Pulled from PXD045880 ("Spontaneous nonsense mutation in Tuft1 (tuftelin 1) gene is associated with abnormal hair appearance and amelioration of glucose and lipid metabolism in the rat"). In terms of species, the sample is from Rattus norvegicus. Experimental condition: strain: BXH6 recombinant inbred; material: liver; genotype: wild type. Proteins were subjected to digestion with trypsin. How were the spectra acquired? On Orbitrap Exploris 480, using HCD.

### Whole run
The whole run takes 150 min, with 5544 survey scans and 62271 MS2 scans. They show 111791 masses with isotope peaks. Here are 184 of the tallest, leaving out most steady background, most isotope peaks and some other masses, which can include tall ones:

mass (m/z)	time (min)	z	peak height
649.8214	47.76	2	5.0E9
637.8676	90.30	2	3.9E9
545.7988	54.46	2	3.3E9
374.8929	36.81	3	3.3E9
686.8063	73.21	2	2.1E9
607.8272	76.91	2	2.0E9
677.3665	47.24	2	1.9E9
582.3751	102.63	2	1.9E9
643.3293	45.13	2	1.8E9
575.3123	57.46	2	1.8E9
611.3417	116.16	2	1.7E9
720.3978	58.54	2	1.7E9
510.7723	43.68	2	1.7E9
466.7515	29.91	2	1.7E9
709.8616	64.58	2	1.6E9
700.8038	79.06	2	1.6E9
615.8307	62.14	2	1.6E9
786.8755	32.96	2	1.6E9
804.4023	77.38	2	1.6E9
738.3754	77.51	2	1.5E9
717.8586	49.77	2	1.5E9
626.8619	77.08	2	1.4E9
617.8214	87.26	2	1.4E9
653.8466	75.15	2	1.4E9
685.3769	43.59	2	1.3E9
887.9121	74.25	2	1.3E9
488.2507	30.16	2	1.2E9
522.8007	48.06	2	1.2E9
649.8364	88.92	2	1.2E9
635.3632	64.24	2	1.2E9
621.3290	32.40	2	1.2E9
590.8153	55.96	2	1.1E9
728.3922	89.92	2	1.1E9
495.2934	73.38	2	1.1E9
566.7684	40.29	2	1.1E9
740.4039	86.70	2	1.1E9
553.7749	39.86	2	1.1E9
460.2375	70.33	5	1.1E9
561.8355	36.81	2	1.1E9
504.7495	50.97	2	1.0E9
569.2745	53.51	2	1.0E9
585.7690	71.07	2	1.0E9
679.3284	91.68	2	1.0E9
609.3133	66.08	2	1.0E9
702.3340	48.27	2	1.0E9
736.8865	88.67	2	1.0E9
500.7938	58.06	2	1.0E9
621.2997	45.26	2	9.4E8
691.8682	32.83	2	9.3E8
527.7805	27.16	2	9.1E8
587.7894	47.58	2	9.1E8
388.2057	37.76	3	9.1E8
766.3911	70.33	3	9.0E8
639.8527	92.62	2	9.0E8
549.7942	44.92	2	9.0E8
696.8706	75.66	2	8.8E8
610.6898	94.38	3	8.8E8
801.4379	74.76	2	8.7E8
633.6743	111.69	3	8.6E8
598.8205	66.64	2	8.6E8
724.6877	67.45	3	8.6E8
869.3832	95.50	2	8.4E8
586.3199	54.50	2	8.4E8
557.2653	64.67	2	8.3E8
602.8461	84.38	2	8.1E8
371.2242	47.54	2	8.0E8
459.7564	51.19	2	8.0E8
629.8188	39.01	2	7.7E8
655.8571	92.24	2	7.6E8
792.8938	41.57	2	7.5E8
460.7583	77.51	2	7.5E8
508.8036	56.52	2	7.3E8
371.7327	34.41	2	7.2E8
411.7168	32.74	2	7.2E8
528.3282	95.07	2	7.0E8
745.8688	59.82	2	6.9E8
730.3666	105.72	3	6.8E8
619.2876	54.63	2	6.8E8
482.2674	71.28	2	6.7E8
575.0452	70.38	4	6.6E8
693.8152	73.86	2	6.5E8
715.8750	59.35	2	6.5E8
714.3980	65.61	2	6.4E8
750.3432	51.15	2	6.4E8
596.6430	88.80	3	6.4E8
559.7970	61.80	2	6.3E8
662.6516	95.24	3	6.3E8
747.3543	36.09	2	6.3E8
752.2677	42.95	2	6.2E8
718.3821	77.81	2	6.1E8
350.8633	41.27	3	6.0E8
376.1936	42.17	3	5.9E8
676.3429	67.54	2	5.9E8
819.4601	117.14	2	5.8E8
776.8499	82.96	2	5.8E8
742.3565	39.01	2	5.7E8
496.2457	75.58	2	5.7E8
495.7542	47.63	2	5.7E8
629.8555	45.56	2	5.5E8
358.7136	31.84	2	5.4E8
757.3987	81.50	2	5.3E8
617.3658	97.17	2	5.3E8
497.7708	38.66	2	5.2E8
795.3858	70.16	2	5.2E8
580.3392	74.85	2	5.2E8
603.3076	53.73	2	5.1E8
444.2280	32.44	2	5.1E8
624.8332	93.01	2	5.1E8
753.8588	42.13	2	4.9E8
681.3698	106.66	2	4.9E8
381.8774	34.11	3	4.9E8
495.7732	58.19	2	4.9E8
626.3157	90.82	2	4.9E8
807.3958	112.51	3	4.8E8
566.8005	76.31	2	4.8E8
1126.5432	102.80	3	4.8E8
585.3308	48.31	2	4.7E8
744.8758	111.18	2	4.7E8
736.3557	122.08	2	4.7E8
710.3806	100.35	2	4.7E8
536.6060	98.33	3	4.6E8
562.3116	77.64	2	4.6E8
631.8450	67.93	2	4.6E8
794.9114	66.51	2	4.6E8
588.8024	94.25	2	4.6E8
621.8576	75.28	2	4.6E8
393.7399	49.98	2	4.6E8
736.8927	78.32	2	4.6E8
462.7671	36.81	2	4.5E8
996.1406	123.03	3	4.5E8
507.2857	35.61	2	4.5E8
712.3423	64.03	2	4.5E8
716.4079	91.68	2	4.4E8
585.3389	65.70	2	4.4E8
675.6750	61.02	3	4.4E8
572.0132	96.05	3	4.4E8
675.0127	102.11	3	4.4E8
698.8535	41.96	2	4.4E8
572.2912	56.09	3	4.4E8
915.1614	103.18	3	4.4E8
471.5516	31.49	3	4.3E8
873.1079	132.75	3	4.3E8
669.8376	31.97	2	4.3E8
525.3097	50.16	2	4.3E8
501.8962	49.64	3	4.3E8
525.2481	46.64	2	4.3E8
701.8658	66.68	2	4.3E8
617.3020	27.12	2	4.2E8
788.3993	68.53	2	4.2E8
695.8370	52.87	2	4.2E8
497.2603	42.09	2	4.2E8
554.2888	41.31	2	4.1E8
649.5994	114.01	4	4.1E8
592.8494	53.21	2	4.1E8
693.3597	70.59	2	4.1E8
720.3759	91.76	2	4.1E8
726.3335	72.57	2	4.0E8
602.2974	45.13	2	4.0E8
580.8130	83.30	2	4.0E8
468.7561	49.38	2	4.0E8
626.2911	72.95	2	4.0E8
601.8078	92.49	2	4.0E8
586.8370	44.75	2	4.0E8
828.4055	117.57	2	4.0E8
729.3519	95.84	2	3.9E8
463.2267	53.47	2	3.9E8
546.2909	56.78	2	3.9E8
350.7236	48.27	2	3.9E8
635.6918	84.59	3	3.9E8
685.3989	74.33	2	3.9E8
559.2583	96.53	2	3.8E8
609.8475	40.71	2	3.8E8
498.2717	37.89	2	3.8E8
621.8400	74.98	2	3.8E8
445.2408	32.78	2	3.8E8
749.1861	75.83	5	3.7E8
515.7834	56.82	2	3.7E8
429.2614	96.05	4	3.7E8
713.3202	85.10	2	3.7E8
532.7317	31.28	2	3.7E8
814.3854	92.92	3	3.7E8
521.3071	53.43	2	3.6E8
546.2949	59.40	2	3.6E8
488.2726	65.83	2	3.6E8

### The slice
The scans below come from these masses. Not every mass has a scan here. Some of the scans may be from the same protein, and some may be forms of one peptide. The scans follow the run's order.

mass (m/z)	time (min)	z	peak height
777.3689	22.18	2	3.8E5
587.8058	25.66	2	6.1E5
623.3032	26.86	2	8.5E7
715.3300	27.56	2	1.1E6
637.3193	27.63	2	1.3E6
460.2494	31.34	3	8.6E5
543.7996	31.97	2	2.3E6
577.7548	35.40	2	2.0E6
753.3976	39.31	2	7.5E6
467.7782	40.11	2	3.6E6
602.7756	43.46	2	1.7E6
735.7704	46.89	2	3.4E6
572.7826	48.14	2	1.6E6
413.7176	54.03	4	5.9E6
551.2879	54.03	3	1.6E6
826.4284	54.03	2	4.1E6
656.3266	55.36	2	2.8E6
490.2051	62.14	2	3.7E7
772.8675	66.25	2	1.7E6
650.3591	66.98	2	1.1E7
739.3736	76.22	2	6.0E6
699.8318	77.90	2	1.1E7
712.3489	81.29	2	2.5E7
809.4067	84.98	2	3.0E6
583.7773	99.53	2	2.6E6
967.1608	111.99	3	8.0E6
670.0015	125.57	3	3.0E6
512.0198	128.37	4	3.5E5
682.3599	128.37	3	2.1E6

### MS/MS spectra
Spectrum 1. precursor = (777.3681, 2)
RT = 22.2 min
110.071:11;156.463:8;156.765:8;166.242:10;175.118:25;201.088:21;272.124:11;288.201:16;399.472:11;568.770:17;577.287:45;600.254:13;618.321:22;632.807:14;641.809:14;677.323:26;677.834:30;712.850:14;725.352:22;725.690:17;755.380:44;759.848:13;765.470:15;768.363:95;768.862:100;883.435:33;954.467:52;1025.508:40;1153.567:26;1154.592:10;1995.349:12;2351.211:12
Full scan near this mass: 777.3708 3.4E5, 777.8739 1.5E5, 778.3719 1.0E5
Suggested sequence: EAAEQAAQHNSELR
Match probability: 99%
Fragment annotation:
* 768.862 = precursor-NH3^2
* 768.363 = precursor-H2O^2
* 954.467 = y8
* 577.287 = y10^2
* 755.380 = y6
* 1025.508 = y9
* 883.435 = y7
* 677.323 = y12^2
* 1153.567 = y10
* 175.118 = y1
* 618.321 = y5
* 201.088 = b2
* 568.770 = y10-NH3^2
* 288.201 = y2
* 712.850 = y13^2
* 632.807 = y11-H2O^2
* 641.809 = y11^2
* 600.254 = b6
* 110.071 = imm H
* 272.124 = b3

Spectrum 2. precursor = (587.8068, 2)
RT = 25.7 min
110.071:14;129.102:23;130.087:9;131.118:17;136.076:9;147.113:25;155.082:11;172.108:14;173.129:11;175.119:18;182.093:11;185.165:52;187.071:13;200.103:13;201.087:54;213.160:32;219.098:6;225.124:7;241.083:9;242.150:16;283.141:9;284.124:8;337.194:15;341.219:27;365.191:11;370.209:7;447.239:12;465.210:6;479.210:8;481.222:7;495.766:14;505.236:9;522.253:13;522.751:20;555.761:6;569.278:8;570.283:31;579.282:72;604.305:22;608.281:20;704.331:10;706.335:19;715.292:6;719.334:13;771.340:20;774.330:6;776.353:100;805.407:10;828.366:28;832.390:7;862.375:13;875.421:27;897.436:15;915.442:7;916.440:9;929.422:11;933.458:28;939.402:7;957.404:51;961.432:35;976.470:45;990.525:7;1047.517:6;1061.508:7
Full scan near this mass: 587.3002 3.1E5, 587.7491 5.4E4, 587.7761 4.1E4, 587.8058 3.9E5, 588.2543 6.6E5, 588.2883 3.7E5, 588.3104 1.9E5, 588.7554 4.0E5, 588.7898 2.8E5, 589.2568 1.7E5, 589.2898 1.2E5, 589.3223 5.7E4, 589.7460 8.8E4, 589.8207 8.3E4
Suggested sequence: LQQVHQYMK
Match probability: 99%
Fragment annotation:
* 933.458 = y7
* 147.113 = y1
* 129.102 = y1-H2O
* 522.751 = y8-NH3^2
* 706.335 = y5
* 242.150 = b2
* 110.071 = imm H
* 365.191 = int(QVH)
* 805.407 = y6
* 130.087 = y1-NH3
* 136.076 = imm Y
* 916.440 = y7-NH3
* 569.278 = y4
* 370.209 = b3
* 225.124 = b2-NH3
* 1061.508 = y8

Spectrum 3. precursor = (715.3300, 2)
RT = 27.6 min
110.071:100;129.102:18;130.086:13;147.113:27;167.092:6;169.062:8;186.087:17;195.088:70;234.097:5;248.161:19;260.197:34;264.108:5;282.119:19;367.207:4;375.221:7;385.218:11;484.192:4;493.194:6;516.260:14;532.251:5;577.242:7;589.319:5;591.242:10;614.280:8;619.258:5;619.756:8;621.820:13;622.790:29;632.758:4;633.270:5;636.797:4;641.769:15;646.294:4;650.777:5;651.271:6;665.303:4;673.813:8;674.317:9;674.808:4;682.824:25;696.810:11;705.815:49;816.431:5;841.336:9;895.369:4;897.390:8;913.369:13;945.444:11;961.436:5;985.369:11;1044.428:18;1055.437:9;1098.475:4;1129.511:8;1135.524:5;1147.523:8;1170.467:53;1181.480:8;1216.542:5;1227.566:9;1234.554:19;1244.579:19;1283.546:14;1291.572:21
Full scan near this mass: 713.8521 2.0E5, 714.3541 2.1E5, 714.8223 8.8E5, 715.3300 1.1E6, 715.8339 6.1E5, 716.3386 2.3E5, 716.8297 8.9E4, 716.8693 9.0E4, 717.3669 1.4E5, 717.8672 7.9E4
Suggested sequence: GQPGDRDDVDDLK
Match probability: 95%
Fragment annotation:
* 1170.467 = b11
* 260.197 = y2
* 622.790 = y11^2
* 147.113 = y1
* 1244.579 = y11
* 129.102 = y1-H2O
* 186.087 = b2
* 1283.546 = b12
* 130.086 = y1-NH3
* 1055.437 = b10
* 841.336 = b8
* 1147.523 = y10
* 169.062 = b2-NH3
* 614.280 = y11-NH3^2
* 1129.511 = y10-H2O
* 375.221 = y3
* 633.270 = b12-H2O^2
* 589.319 = y5

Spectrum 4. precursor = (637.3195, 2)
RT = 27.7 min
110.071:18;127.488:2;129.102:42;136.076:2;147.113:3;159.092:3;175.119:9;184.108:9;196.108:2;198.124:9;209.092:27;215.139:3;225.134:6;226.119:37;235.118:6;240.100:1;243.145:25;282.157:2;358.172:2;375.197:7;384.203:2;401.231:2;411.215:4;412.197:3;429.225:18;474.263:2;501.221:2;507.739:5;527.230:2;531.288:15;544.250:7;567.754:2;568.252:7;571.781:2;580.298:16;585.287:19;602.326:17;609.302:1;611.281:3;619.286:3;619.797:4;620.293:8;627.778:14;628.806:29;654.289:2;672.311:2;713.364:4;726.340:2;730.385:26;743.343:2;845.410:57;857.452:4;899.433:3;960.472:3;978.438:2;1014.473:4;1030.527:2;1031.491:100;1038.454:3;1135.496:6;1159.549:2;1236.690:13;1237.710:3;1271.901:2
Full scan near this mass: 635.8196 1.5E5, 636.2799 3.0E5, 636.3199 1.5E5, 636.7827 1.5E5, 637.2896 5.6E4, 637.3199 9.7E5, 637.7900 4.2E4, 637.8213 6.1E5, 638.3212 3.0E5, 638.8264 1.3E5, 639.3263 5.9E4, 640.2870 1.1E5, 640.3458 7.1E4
Suggested sequence: NKWDQAGVAER
Match probability: 99%
Fragment annotation:
* 1031.491 = y9
* 845.410 = y8
* 226.119 = b2-NH3
* 628.806 = precursor-NH3^2
* 730.385 = y7
* 243.145 = b2
* 429.225 = b3
* 602.326 = y6
* 580.298 = y10^2
* 531.288 = y5
* 175.119 = y1
* 544.250 = b4
* 375.197 = y3
* 225.134 = b2-H2O
* 507.739 = y9-NH3^2
* 713.364 = y7-NH3
* 1014.473 = y9-NH3
* 411.215 = b3-H2O
* 412.197 = b3-NH3
* 159.092 = imm W
* 899.433 = b8
* 672.311 = b5
* 743.343 = b6
* 571.781 = y10-NH3^2
* 358.172 = y3-NH3
* 527.230 = b4-NH3
* 474.263 = y4
* 401.231 = a3

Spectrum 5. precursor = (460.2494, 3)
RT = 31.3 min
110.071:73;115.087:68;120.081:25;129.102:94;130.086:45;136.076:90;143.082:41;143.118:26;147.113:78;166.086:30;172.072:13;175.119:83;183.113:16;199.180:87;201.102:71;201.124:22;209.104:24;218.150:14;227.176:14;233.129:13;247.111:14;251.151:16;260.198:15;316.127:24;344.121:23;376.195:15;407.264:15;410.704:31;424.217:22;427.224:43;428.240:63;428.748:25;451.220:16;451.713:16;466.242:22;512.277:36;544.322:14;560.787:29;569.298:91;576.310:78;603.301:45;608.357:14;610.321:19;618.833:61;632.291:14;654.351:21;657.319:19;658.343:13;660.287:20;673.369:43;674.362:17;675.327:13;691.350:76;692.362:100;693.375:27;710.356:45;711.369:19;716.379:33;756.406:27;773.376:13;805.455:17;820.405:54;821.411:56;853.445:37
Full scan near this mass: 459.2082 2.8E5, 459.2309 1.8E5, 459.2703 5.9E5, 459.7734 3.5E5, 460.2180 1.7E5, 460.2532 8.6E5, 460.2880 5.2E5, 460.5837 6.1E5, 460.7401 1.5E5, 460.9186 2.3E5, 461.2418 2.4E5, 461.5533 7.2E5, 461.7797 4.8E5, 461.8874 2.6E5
Suggested sequence: AAVNGIHLHYQR
Match probability: 99%
Fragment annotation:
* 569.298 = y9^2
* 136.076 = imm Y
* 175.119 = y1
* 110.071 = imm H
* 115.087 = a2
* 618.833 = y10^2
* 603.301 = y4
* 427.224 = y6^2
* 143.082 = b2
* 853.445 = y6
* 512.277 = y8^2
* 716.379 = y5
* 560.787 = y9-NH3^2
* 466.242 = y3
* 654.351 = y11^2
* 610.321 = y10-NH3^2
Likely co-fragmented peptide: VM(ox)EHFIK, 2+, precursor 460.24. Ions: y1 147.113, b2 247.111, y2 260.198, y3 407.264, y4 544.322, y5 673.369, y6 820.405

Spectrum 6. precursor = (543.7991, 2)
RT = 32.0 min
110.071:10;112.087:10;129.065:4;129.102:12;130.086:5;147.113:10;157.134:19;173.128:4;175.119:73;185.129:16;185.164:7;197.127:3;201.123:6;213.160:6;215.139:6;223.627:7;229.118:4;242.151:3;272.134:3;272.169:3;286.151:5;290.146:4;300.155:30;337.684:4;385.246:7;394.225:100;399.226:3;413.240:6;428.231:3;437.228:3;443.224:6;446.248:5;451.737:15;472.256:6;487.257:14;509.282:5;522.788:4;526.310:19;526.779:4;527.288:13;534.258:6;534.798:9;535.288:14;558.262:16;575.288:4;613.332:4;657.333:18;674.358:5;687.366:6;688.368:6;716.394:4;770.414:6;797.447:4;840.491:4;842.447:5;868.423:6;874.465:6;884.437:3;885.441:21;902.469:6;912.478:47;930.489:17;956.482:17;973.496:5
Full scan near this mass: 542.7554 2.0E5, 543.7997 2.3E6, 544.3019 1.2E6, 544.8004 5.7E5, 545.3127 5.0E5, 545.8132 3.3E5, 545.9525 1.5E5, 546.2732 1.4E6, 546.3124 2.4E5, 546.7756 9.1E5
Suggested sequence: LADLVERDR
Match probability: 99%
Fragment annotation:
* 394.225 = y6^2
* 175.119 = y1
* 912.478 = b8
* 300.155 = b3
* 885.441 = y7-NH3
* 157.134 = a2
* 657.333 = y5-NH3
* 956.482 = y8-NH3
* 558.262 = y4-NH3
* 185.129 = b2
* 451.737 = y7^2
* 487.257 = y8^2
* 535.288 = precursor-NH3^2
* 112.087 = imm R-NH3
* 534.798 = precursor-H2O^2
* 385.246 = a4
* 185.164 = int(LV-CO)
* 213.160 = int(LV)
* 902.469 = y7
* 770.414 = y6-NH3
* 413.240 = b4
* 201.123 = int(DL-CO)
* 443.224 = y7-NH3^2
* 674.358 = y5
* 286.151 = int(ER)
* 446.248 = y3
* 290.146 = y2
* 337.684 = y5^2
* 575.288 = y4
* 797.447 = b7
* 229.118 = int(DL)
* 272.134 = y2-H2O
* 399.226 = b7^2

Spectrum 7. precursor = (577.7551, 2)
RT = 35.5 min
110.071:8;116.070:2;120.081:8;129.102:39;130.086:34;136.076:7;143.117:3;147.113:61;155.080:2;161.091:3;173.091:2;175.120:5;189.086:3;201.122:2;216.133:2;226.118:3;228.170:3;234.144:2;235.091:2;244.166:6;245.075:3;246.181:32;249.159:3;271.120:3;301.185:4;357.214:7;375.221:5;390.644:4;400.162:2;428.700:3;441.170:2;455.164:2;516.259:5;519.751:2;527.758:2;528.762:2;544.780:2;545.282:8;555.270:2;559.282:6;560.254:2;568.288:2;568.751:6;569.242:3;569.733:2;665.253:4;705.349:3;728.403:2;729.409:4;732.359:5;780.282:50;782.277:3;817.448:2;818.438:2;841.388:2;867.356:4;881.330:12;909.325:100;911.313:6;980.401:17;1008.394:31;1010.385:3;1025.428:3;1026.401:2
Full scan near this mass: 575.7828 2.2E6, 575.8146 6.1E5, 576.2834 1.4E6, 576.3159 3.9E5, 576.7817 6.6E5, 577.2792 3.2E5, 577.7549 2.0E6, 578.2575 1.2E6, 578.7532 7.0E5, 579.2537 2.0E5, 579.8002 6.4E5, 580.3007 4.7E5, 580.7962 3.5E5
Suggested sequence: MREVC(mmts)DEVK
Match probability: 99%
Fragment annotation:
* 909.325 = b7
* 147.113 = y1
* 780.282 = b6
* 129.102 = y1-H2O
* 130.086 = y1-NH3
* 246.181 = y2
* 1008.394 = b8
* 980.401 = a8
* 881.330 = a7
* 357.214 = y3-H2O
* 568.751 = precursor-H2O^2
* 375.221 = y3
* 516.259 = b4
* 665.253 = b5
* 867.356 = y7
* 390.644 = b6^2
* 228.170 = y2-H2O
* 569.242 = precursor-NH3^2
* 271.120 = b2-NH3
* 245.075 = int(DE)
* 455.164 = b7^2
* 400.162 = b3-NH3

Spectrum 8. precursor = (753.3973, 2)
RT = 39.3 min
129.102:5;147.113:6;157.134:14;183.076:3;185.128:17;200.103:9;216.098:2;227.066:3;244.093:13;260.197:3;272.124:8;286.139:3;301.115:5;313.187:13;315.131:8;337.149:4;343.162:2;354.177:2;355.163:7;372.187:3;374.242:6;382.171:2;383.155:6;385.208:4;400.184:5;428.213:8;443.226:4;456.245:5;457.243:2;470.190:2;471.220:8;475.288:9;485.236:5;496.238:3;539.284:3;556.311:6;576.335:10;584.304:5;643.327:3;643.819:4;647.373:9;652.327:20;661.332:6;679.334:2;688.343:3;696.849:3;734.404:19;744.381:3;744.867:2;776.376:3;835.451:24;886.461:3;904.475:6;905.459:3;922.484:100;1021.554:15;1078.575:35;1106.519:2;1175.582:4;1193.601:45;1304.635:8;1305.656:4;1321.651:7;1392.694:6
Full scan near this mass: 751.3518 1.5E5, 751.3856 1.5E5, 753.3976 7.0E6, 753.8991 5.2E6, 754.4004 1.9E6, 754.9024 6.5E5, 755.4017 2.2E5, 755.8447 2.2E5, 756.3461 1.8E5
Suggested sequence: IAQDGVSTSATTNLK
Match probability: 99%
Fragment annotation:
* 922.484 = y9
* 1193.601 = y12
* 1078.575 = y11
* 835.451 = y8
* 652.327 = y13-H2O^2
* 734.404 = y7
* 185.128 = b2
* 1021.554 = y10
* 157.134 = a2
* 244.093 = int(QD)
* 313.187 = b3
* 576.335 = y5
* 200.103 = int(AQ)
* 475.288 = y4
* 647.373 = y6
* 428.213 = b4
* 272.124 = int(DGV)
* 1304.635 = y13-NH3
* 315.131 = int(AQD)
* 1321.651 = y13
* 556.311 = a6
* 147.113 = y1
* 374.242 = y3
* 661.332 = y13^2
* 1392.694 = y14
* 904.475 = y9-H2O
* 584.304 = b6
* 301.115 = int(QDG)
* 400.184 = int(QDGV)
* 485.236 = b5
* 129.102 = y1-H2O
* 1175.582 = y12-H2O
* 905.459 = y9-NH3
* 696.849 = y14^2
* 260.197 = y2
* 688.343 = y14-NH3^2
* 216.098 = int(TN)
* 457.243 = a5

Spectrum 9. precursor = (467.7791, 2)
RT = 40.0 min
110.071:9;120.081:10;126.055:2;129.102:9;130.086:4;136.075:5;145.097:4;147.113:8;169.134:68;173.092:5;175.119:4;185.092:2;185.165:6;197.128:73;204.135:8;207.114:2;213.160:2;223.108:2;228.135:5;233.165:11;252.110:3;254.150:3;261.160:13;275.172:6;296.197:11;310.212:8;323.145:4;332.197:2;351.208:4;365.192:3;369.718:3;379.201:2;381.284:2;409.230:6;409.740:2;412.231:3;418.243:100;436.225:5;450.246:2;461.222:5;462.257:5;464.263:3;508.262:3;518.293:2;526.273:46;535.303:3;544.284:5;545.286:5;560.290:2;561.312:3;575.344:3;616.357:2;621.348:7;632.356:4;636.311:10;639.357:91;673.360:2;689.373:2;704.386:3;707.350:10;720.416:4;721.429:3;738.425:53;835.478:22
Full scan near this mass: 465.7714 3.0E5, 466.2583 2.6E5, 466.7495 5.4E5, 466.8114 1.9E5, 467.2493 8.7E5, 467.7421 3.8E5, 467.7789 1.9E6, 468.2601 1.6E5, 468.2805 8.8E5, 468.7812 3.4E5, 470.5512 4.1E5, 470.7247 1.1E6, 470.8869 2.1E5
Suggested sequence: KLRDFAGK
Match probability: 20%
Other contenders: VPIGGLNHK (prob. 10%)
The evidence is split between these peptides.
Fragment annotation (first sequence):
* 120.081 = imm F
* 129.102 = y1-H2O
* 147.113 = y1
* 204.135 = y2
* 275.172 = y3
* 130.086 = y1-NH3

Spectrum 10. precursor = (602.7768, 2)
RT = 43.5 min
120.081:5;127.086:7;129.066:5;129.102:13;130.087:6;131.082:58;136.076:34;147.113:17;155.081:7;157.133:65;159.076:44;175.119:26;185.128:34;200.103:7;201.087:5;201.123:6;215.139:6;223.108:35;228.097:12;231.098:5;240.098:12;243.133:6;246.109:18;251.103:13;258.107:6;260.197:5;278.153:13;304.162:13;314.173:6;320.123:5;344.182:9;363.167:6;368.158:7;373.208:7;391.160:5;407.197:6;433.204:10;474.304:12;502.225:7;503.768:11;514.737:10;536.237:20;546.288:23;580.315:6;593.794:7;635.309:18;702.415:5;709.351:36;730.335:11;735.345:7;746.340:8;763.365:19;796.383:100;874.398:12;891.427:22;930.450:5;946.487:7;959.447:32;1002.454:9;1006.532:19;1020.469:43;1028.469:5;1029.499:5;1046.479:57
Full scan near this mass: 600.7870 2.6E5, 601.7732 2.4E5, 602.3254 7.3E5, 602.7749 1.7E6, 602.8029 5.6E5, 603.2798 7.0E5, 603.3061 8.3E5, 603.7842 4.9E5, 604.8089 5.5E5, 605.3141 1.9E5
Suggested sequence: SASYSYLEER
Match probability: 99%
Fragment annotation:
* 796.383 = y6
* 131.082 = a2
* 1046.479 = y8
* 159.076 = b2
* 709.351 = y5
* 223.108 = int(SY-CO)
* 136.076 = imm Y
* 959.447 = y7
* 175.119 = y1
* 546.288 = y4
* 246.109 = b3
* 251.103 = int(SY)
* 304.162 = y2
* 228.097 = b3-H2O
* 433.204 = y3
* 514.737 = y8-H2O^2
* 215.139 = int(LE-CO)
* 243.133 = int(LE)
* 391.160 = b4-H2O
* 1028.469 = y8-H2O
Likely co-fragmented peptide: ALEQQVEEMK, 2+, precursor 602.80. Ions: y1 147.113, b2 185.128, y2 278.153, b3 314.173, y3 407.197, y4 536.237, y5 635.309, y6 763.365, y7 891.427, y8 1020.469

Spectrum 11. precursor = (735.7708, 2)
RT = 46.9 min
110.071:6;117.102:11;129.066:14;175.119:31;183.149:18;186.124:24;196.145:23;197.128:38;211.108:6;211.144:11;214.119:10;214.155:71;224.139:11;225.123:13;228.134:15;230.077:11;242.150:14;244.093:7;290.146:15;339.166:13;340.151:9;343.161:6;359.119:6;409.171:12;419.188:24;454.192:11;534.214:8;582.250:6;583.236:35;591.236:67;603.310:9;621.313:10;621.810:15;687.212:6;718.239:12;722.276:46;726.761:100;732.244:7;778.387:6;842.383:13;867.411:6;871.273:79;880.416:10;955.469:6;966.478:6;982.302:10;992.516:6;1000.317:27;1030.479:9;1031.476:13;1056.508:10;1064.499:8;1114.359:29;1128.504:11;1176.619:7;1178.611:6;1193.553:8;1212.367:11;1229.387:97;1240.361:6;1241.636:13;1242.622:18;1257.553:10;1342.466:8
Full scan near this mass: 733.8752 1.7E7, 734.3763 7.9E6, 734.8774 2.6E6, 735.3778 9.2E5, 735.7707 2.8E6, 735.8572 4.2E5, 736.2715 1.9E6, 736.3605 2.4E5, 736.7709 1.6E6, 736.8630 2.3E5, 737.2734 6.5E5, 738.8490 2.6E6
Suggested sequence: QIDNEC(mmts)MGDEDR
Match probability: 99%
Fragment annotation:
* 726.761 = precursor-H2O^2
* 1229.387 = y10
* 871.273 = y7
* 214.155 = a2
* 591.236 = y5
* 722.276 = y6
* 583.236 = b5-NH3
* 175.119 = y1
* 1114.359 = y9
* 1000.317 = y8
* 419.188 = y3
* 290.146 = y2
* 242.150 = b2
* 225.123 = b2-NH3
* 339.166 = b3-H2O
* 224.139 = b2-H2O
* 454.192 = b4-NH3
* 1212.367 = y10-NH3
* 230.077 = int(DN)
* 982.302 = y8-H2O
* 340.151 = b3-NH3
* 534.214 = y4
* 1342.466 = y11
* 244.093 = int(NE)
* 343.161 = int(IDN)
* 359.119 = int(DNE)
* 582.250 = b5-H2O

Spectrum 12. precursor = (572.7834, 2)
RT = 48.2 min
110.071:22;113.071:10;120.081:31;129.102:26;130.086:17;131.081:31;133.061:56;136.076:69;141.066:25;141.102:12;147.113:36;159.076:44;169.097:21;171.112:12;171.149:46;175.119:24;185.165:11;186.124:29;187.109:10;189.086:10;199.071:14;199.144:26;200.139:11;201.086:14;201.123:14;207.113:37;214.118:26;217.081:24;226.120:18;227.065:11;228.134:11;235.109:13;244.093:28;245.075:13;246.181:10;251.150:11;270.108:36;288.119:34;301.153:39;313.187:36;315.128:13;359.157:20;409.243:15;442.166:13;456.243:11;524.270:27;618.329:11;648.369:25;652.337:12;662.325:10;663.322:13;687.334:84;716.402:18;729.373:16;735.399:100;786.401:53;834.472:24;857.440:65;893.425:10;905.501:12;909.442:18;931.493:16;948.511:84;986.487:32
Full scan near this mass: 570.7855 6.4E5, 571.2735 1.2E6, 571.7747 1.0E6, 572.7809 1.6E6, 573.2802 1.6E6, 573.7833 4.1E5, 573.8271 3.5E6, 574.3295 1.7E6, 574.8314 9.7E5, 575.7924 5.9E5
Suggested sequence: ASEAVYDYVK
Match probability: 99%
Fragment annotation:
* 687.334 = y5
* 136.076 = imm Y
* 857.440 = y7
* 786.401 = y6
* 159.076 = b2
* 147.113 = y1
* 270.108 = b3-H2O
* 288.119 = b3
* 986.487 = y8
* 131.081 = a2
* 524.270 = y4
* 129.102 = y1-H2O
* 141.066 = b2-H2O
* 359.157 = b4
* 130.086 = y1-NH3
* 409.243 = y3
* 246.181 = y2

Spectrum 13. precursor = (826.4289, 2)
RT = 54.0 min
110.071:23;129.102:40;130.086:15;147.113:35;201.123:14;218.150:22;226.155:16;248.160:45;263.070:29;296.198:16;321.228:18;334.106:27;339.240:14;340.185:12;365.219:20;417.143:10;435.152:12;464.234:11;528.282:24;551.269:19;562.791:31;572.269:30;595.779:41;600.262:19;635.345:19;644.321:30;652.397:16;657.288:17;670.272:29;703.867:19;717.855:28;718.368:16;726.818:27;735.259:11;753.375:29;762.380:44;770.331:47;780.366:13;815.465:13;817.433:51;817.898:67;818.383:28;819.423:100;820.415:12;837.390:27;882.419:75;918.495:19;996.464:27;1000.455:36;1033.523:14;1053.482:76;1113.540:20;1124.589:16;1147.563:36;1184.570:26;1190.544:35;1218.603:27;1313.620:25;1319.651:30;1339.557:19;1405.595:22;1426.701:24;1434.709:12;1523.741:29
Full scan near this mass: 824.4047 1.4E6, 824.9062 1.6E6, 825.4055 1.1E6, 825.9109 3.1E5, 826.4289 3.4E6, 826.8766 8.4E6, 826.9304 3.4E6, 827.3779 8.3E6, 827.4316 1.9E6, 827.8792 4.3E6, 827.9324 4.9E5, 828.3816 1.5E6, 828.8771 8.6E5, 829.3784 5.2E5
Suggested sequence: KPLEALYGHDYFAK
Match probability: 99%
Fragment annotation:
* 762.380 = y13^2
* 129.102 = y1-H2O
* 1000.455 = y8
* 147.113 = y1
* 562.791 = b10^2
* 644.321 = b11^2
* 753.375 = b13^2
* 1523.741 = y13
* 717.855 = b12^2
* 837.390 = y7
* 1184.570 = y10
* 1313.620 = y11
* 528.282 = y4
* 1426.701 = y12
* 110.071 = imm H
* 218.150 = y2
* 1113.540 = y9
* 365.219 = y3
* 321.228 = b3-H2O
* 226.155 = b2
* 652.397 = b6
* 130.086 = y1-NH3
* 339.240 = b3
* 201.123 = y2-NH3
* 815.465 = b7
* 780.366 = y6
* 340.185 = int(PLE)
* 1434.709 = b12
Likely co-fragmented peptide: M(ox)DATANDVPSPYEVK, 2+, precursor 826.88. Ions: b2 263.070, b3 334.106, b4 435.152, b7 735.259, y7 819.423, y8 918.495, y9 1033.523, y10 1147.563, y11 1218.603, y12 1319.651

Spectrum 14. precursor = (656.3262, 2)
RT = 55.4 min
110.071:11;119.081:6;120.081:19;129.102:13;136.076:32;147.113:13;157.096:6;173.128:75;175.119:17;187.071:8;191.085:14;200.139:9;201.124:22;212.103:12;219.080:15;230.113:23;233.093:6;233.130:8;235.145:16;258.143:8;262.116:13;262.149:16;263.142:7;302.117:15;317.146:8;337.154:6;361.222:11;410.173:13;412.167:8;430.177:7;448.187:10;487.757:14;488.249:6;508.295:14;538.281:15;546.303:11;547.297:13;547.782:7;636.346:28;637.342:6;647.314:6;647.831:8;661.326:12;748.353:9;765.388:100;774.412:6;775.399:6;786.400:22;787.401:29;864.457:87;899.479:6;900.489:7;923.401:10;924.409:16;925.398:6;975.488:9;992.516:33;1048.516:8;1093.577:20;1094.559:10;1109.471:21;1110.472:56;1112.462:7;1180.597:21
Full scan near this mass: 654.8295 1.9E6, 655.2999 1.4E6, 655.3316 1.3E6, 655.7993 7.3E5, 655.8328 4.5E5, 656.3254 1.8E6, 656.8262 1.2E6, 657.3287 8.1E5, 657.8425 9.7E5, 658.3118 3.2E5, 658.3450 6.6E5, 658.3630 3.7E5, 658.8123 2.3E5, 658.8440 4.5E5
Suggested sequence: MSTQVEQFVSR
Match probability: 99%
Fragment annotation:
* 765.388 = y6
* 864.457 = y7
* 992.516 = y8
* 636.346 = y5
* 230.113 = int(TQ)
* 1180.597 = y10
* 120.081 = imm F
* 175.119 = y1
* 262.149 = y2
* 219.080 = b2
* 302.117 = b3-H2O
* 538.281 = y9-H2O^2
* 191.085 = a2
* 487.757 = y8-H2O^2
* 212.103 = int(TQ-H2O)
* 361.222 = y3
* 448.187 = b4
* 975.488 = y8-NH3
* 317.146 = int(STQ)
* 430.177 = b4-H2O
* 488.249 = y8-NH3^2
* 647.314 = precursor-H2O^2
Likely co-fragmented peptide: TVGEC(mmts)LDATAQR, 2+, precursor 655.30. Ions: b2 201.124, b3 258.143, y5 546.303, y6 661.326, y7 774.412, y10 1109.471

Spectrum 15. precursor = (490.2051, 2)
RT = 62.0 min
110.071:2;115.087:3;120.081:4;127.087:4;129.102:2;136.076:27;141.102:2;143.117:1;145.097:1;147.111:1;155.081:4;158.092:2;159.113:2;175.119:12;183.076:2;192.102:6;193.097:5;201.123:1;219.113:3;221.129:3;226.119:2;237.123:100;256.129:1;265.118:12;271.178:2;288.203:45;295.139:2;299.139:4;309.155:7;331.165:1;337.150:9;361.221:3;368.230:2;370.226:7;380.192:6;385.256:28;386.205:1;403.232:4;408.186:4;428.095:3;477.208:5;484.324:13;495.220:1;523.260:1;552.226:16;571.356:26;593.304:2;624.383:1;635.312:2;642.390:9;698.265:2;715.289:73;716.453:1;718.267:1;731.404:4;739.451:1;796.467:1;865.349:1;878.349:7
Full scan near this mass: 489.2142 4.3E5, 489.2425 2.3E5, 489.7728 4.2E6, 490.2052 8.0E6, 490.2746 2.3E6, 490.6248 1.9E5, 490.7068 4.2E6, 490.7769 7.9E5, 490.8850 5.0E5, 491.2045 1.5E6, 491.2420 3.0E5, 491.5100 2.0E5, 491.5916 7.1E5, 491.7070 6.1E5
Suggested sequence: TYYC(mmts)DLR
Match probability: 99%
Fragment annotation:
* 237.123 = a2
* 715.289 = y5
* 288.203 = y2
* 136.076 = imm Y
* 552.226 = y4
* 175.119 = y1
* 265.118 = b2
* 878.349 = y6
* 403.232 = y3
* 428.095 = int(YC(mmts)D)
* 158.092 = y1-NH3
* 698.265 = y5-NH3
* 271.178 = y2-NH3
* 386.205 = y3-NH3

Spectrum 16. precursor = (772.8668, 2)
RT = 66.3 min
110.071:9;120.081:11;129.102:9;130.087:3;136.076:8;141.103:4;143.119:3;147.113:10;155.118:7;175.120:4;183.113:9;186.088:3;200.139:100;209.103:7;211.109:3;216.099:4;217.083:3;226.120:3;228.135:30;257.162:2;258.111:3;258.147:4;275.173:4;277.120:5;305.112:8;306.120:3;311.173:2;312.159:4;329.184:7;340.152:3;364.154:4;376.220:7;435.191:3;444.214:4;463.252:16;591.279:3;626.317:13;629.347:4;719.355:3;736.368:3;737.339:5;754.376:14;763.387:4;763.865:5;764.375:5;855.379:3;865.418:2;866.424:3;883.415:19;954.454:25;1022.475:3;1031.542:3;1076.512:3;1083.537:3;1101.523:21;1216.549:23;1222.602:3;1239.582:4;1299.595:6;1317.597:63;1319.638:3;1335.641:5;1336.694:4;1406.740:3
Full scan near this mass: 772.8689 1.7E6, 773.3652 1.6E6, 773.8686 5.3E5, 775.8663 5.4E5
Suggested sequence: NITDFAEQYSTQK
Match probability: 99%
Fragment annotation:
* 200.139 = a2
* 1317.597 = y11
* 228.135 = b2
* 954.454 = y8
* 1216.549 = y10
* 1101.523 = y9
* 883.415 = y7
* 463.252 = y4
* 754.376 = y6
* 626.317 = y5
* 120.081 = imm F
* 147.113 = y1
* 129.102 = y1-H2O
* 136.076 = imm Y
* 329.184 = b3
* 376.220 = y3
* 1299.595 = y11-H2O
* 763.865 = precursor-H2O^2
* 444.214 = b4
* 258.147 = y2-NH3
* 275.173 = y2
* 312.159 = b3-NH3
* 211.109 = b2-NH3
* 130.087 = y1-NH3
* 591.279 = b5
* 217.083 = int(TD)
* 435.191 = int(TDFA)
* 736.368 = y6-H2O
* 258.111 = int(EQ)
* 257.162 = y2-H2O
* 311.173 = b3-H2O

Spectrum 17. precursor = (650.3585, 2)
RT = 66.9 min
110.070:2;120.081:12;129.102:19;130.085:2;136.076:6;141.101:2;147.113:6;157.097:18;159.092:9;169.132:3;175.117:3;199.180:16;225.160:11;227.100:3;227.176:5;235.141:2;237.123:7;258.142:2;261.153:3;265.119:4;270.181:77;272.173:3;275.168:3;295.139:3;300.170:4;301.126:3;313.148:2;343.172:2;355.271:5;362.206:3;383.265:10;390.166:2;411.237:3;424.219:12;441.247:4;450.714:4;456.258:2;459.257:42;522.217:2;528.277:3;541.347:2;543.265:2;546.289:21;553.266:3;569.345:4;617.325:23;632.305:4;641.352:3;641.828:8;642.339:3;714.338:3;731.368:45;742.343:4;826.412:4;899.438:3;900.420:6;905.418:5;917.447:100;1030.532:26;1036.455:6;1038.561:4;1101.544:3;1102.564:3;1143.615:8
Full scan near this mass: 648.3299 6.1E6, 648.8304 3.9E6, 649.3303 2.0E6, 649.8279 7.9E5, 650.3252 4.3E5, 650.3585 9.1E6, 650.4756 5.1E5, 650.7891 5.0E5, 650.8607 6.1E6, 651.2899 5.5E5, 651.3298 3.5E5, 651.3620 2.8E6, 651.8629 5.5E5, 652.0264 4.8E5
Suggested sequence: GVLIWNASPSQK
Match probability: 99%
Fragment annotation:
* 917.447 = y8
* 270.181 = b3
* 731.368 = y7
* 459.257 = y4
* 1030.532 = y9
* 617.325 = y6
* 546.289 = y5
* 129.102 = a2
* 157.097 = b2
* 199.180 = int(LI-CO)
* 383.265 = b4
* 159.092 = imm W
* 1143.615 = y10
* 900.420 = y8-NH3
* 147.113 = y1
* 355.271 = a4
* 227.176 = int(LI)
* 300.170 = int(IW)
* 569.345 = b5
* 450.714 = y8-NH3^2
* 441.247 = y4-H2O
* 714.338 = y7-NH3
* 641.352 = precursor-H2O^2
* 362.206 = y3
* 295.139 = int(PSQ-H2O)
* 272.173 = int(IW-CO)
* 899.438 = y8-H2O
* 275.168 = y2
* 528.277 = y5-H2O
* 313.148 = int(PSQ)
* 130.085 = y1-NH3
* 258.142 = y2-NH3
* 541.347 = a5

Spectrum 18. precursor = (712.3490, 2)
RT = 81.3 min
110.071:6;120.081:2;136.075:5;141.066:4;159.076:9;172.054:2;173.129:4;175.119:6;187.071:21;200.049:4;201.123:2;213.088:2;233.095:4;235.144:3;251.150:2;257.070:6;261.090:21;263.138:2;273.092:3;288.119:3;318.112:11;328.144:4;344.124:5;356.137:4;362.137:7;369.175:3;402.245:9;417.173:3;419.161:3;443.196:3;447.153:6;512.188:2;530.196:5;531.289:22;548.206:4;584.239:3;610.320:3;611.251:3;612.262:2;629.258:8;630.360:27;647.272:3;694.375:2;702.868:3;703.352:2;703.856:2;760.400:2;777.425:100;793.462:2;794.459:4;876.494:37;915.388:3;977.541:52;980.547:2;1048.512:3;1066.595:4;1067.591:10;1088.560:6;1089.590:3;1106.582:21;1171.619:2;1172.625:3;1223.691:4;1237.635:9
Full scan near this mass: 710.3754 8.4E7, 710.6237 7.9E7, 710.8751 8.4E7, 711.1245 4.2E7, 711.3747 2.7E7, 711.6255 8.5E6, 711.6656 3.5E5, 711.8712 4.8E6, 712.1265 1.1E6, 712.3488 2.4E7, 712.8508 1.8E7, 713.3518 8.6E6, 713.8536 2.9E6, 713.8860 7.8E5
Suggested sequence: GEMETVFVENLR
Match probability: 99%
Fragment annotation:
* 777.425 = y6
* 977.541 = y8
* 876.494 = y7
* 630.360 = y5
* 531.289 = y4
* 187.071 = b2
* 1106.582 = y9
* 261.090 = int(EM)
* 318.112 = b3
* 402.245 = y3
* 1237.635 = y10
* 159.076 = a2
* 629.258 = b6-H2O
* 362.137 = int(MET)
* 175.119 = y1
* 447.153 = b4
* 530.196 = b5-H2O
* 233.095 = int(EM-CO)
* 548.206 = b5
* 173.129 = int(TV-CO)
* 419.161 = a4
* 647.272 = b6
* 760.400 = y6-NH3
* 201.123 = int(TV)
* 120.081 = imm F

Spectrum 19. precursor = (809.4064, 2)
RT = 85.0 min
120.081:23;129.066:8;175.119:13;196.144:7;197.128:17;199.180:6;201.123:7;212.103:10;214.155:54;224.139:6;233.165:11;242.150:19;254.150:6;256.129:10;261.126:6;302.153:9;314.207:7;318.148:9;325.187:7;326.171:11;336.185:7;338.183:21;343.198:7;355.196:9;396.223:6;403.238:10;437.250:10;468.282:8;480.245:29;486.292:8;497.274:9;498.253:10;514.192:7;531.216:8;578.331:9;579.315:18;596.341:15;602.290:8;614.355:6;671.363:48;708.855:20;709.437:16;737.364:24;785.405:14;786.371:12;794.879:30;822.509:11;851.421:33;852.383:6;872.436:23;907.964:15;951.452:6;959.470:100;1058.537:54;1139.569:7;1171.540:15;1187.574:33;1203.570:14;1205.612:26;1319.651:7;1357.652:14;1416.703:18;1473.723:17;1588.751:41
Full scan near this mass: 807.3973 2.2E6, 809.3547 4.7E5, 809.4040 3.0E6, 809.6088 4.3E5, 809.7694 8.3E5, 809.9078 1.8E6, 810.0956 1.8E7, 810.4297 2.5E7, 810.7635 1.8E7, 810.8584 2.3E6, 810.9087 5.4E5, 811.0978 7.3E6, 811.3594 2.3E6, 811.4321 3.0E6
Suggested sequence: FISVGYVDDTQFAR
Match probability: 90%
Fragment annotation:
* 737.364 = y6
* 120.081 = imm F
* 1171.540 = y10
* 1357.652 = y12
* 175.119 = y1
* 233.165 = a2
* 951.452 = y8
* 852.383 = y7

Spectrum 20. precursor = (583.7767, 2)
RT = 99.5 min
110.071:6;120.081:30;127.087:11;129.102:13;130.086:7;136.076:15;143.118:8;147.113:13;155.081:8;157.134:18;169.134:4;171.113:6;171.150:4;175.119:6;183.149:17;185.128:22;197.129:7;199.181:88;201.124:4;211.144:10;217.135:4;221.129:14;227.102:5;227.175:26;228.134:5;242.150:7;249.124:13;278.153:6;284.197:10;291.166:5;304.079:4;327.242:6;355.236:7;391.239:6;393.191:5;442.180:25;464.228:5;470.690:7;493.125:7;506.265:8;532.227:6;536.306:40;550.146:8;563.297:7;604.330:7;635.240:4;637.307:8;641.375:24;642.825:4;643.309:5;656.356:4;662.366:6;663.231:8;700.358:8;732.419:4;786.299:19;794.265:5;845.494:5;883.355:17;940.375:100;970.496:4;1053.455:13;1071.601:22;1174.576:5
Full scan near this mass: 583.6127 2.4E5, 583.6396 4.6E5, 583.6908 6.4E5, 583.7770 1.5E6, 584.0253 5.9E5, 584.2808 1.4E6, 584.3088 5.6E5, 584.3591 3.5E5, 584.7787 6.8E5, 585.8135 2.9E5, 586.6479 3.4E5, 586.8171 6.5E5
Suggested sequence: LLGPC(mmts)MDIMK
Match probability: 99%
Fragment annotation:
* 940.375 = y8
* 199.181 = a2
* 227.175 = b2
* 442.180 = y7^2
* 786.299 = y6
* 883.355 = y7
* 1053.455 = y9
* 147.113 = y1
* 129.102 = y1-H2O
* 127.087 = int(GP-CO)
* 284.197 = b3
* 155.081 = int(GP)
* 506.265 = y4
* 143.118 = int(LG-CO)
* 637.307 = y5
* 493.125 = int(PC(mmts)MD)
* 470.690 = y8^2
* 130.086 = y1-NH3
* 171.113 = int(LG)
* 278.153 = y2
* 391.239 = y3
* 304.079 = int(GPC(mmts))

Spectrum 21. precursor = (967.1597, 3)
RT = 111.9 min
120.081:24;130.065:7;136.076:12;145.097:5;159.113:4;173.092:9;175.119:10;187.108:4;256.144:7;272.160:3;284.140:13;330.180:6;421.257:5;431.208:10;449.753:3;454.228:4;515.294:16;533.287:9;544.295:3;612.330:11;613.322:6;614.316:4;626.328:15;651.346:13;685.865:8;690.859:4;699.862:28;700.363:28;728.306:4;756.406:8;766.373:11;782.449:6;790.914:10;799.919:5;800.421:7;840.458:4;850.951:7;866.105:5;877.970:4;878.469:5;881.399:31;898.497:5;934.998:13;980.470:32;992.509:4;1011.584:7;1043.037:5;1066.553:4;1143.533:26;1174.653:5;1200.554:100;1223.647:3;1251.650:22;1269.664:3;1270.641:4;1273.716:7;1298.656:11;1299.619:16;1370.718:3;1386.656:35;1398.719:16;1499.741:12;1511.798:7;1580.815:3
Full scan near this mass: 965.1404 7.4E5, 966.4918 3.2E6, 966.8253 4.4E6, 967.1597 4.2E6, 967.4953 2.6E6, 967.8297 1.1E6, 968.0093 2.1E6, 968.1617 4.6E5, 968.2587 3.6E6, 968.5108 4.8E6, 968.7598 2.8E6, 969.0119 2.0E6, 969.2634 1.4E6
Suggested sequence: TAVSRPGLGKPLFM(ox)EVGYVDDTEFVR
Match probability: 99%
Fragment annotation:
* 1200.554 = y10
* 980.470 = y8
* 881.399 = y7
* 1143.533 = y9
* 120.081 = imm F
* 515.294 = b5
* 1299.619 = y11
* 651.346 = y5
* 136.076 = imm Y
* 766.373 = y6
* 175.119 = y1
* 173.092 = b2
* 782.449 = b8
* 145.097 = a2
* 421.257 = y3
* 187.108 = int(VS)
* 159.113 = int(VS-CO)
* 272.160 = b3

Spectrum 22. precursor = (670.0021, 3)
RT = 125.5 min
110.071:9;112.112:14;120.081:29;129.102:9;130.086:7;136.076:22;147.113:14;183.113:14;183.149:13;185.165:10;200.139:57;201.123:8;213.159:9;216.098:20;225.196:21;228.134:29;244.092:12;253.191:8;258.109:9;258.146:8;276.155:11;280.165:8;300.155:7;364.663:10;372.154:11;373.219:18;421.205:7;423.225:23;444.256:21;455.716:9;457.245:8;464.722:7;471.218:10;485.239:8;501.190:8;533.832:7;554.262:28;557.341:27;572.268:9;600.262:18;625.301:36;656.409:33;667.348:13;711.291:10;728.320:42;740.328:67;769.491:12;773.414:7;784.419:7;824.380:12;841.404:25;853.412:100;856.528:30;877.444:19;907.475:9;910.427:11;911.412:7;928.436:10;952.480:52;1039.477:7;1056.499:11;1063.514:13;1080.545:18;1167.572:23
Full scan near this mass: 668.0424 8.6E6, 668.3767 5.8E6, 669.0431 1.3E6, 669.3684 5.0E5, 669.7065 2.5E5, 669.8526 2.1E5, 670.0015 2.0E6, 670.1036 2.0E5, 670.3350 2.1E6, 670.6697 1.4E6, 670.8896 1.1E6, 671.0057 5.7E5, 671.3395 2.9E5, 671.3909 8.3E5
Suggested sequence: NLDQEQLSQVLDAMFEK
Match probability: 90%
Fragment annotation:
* 853.412 = y7
* 740.328 = y6
* 200.139 = a2
* 952.480 = y8
* 728.320 = b6
* 625.301 = y5
* 228.134 = b2
* 120.081 = imm F
* 554.262 = y4
* 841.404 = b7
* 423.225 = y3
* 1167.572 = y10
* 216.098 = int(SQ)
* 600.262 = b5
* 1080.545 = y9
* 147.113 = y1
* 183.113 = int(LS-H2O)
* 1063.514 = y9-NH3
* 244.092 = int(DQ)
* 824.380 = b7-NH3
* 276.155 = y2
* 1056.499 = b9
* 910.427 = b8-H2O
* 928.436 = b8
* 471.218 = b4
* 185.165 = int(VL-CO)
* 711.291 = b6-NH3
* 572.268 = a5
* 258.109 = int(QE)
* 213.159 = int(VL)
* 129.102 = y1-H2O
* 258.146 = y2-H2O
* 201.123 = int(LS)
* 501.190 = int(DQEQ)
* 130.086 = y1-NH3
* 911.412 = b8-NH3
* 1039.477 = b9-NH3
* 300.155 = int(LDA)

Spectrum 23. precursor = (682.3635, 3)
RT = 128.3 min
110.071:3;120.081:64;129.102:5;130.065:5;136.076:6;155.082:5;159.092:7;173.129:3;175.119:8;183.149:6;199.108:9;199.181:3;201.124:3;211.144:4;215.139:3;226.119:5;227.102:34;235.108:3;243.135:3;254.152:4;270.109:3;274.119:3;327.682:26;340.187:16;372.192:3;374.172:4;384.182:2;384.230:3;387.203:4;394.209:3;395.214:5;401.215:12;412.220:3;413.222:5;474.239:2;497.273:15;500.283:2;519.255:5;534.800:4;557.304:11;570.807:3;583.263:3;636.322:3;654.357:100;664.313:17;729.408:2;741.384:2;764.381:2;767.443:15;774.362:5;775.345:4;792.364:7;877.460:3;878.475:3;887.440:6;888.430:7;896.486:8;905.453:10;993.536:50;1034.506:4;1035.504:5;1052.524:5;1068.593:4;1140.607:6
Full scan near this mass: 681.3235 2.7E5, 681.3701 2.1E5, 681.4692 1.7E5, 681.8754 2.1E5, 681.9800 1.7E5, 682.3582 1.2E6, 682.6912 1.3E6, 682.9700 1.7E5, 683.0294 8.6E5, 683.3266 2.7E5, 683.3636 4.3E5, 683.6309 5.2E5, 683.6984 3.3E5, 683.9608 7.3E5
Suggested sequence: FSANVSWLFPELPGVPER
Match probability: 90%
Fragment annotation:
* 654.357 = y6
* 120.081 = imm F
* 993.536 = y9
* 227.102 = int(PE)
* 327.682 = y6^2
* 340.187 = int(PEL)
* 497.273 = y9^2
* 767.443 = y7
* 401.215 = y3
* 557.304 = y5
* 905.453 = b8
* 199.108 = int(PE-CO)
* 896.486 = y8
* 175.119 = y1
* 159.092 = imm W
* 792.364 = b7
* 888.430 = b8-NH3
* 1140.607 = y10
* 887.440 = b8-H2O
* 183.149 = int(LP-CO)
* 774.362 = b7-H2O
* 155.082 = int(PG)
* 1035.504 = b9-NH3
* 1052.524 = b9
* 519.255 = b5
* 387.203 = int(SWL)
* 1034.506 = b9-H2O
* 775.345 = b7-NH3
* 211.144 = int(LP)
* 374.172 = int(FPE)
* 254.152 = int(PGV)
* 570.807 = y10^2
* 274.119 = int(SW)
* 215.139 = int(EL-CO)
* 235.108 = b2
* 877.460 = a8
* 243.135 = int(EL)
* 878.475 = y8-H2O
* 500.283 = y4

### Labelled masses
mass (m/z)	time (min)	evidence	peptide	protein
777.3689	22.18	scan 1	EAAEQAAQHNSELR	Gcc2
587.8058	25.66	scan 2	LQQVHQYMK	Apob
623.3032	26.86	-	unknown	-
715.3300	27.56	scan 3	GQPGDRDDVDDLK	Tpr
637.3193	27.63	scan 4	NKWDQAGVAER	RT1-A1k
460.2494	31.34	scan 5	AAVNGIHLHYQR	Bphl
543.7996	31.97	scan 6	LADLVERDR	Aldh1b1 (or a close relative)
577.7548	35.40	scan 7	MREVC(mmts)DEVK	Shmt2
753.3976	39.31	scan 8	IAQDGVSTSATTNLK	Apob
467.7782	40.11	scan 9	KLRDFAGK (only a guess)	Apob, if the peptide is right
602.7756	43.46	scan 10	SASYSYLEER	Ppp1r12a
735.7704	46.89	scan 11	QIDNEC(mmts)MGDEDR	Apob
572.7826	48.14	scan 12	ASEAVYDYVK	Apob
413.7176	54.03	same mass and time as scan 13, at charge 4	KPLEALYGHDYFAK	Bphl
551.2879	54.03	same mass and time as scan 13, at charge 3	KPLEALYGHDYFAK	Bphl
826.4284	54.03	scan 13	KPLEALYGHDYFAK	Bphl
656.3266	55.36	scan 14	MSTQVEQFVSR	Apob
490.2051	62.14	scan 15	TYYC(mmts)DLR	Mtch2
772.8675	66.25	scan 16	NITDFAEQYSTQK	Apob
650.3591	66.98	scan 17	GVLIWNASPSQK	Lyve1
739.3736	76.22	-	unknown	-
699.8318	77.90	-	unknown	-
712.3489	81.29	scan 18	GEMETVFVENLR	Hyi
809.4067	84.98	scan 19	FISVGYVDDTQFAR	a variant or close relative of RT1-A1k
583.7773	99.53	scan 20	LLGPC(mmts)MDIMK	Prkar2a
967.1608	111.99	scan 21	TAVSRPGLGKPLFM(ox)EVGYVDDTEFVR	a variant or close relative of RT1-A1k
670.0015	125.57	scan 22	NLDQEQLSQVLDAMFEK	Prkar2a
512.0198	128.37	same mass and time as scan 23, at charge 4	FSANVSWLFPELPGVPER	Hyi
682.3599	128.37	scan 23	FSANVSWLFPELPGVPER	Hyi

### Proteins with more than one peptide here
- Scans 2, 8, 11, 12, 14 and 16: 6 peptides of Apolipoprotein B-100 (Apob, Q7TMA5). These scans cover residues 461-472, 1615-1629, 2522-2534, 4010-4019, 4282-4290 and 4344-4354 of its 4743 residues. Scan 9 may belong here too.
- Scans 4, 19 and 21: 3 peptides of A1k (RT1-A1k, Q9QYP9) or of its close relatives.
- Scans 5 and 13: 2 peptides of Biphenyl hydrolase like (Bphl, F7FBS0). These scans cover residues 44-55 and 191-204 of its 302 residues.
- Scans 18 and 23: 2 peptides of Putative hydroxypyruvate isomerase (Hyi, F1LZJ4). These scans cover residues 6-23 and 123-134 of its 277 residues.
- Scans 20 and 22: 2 peptides of cAMP-dependent protein kinase type II-alpha regulatory subunit (Prkar2a, P12368). These scans cover residues 139-155 and 367-376 of its 401 residues.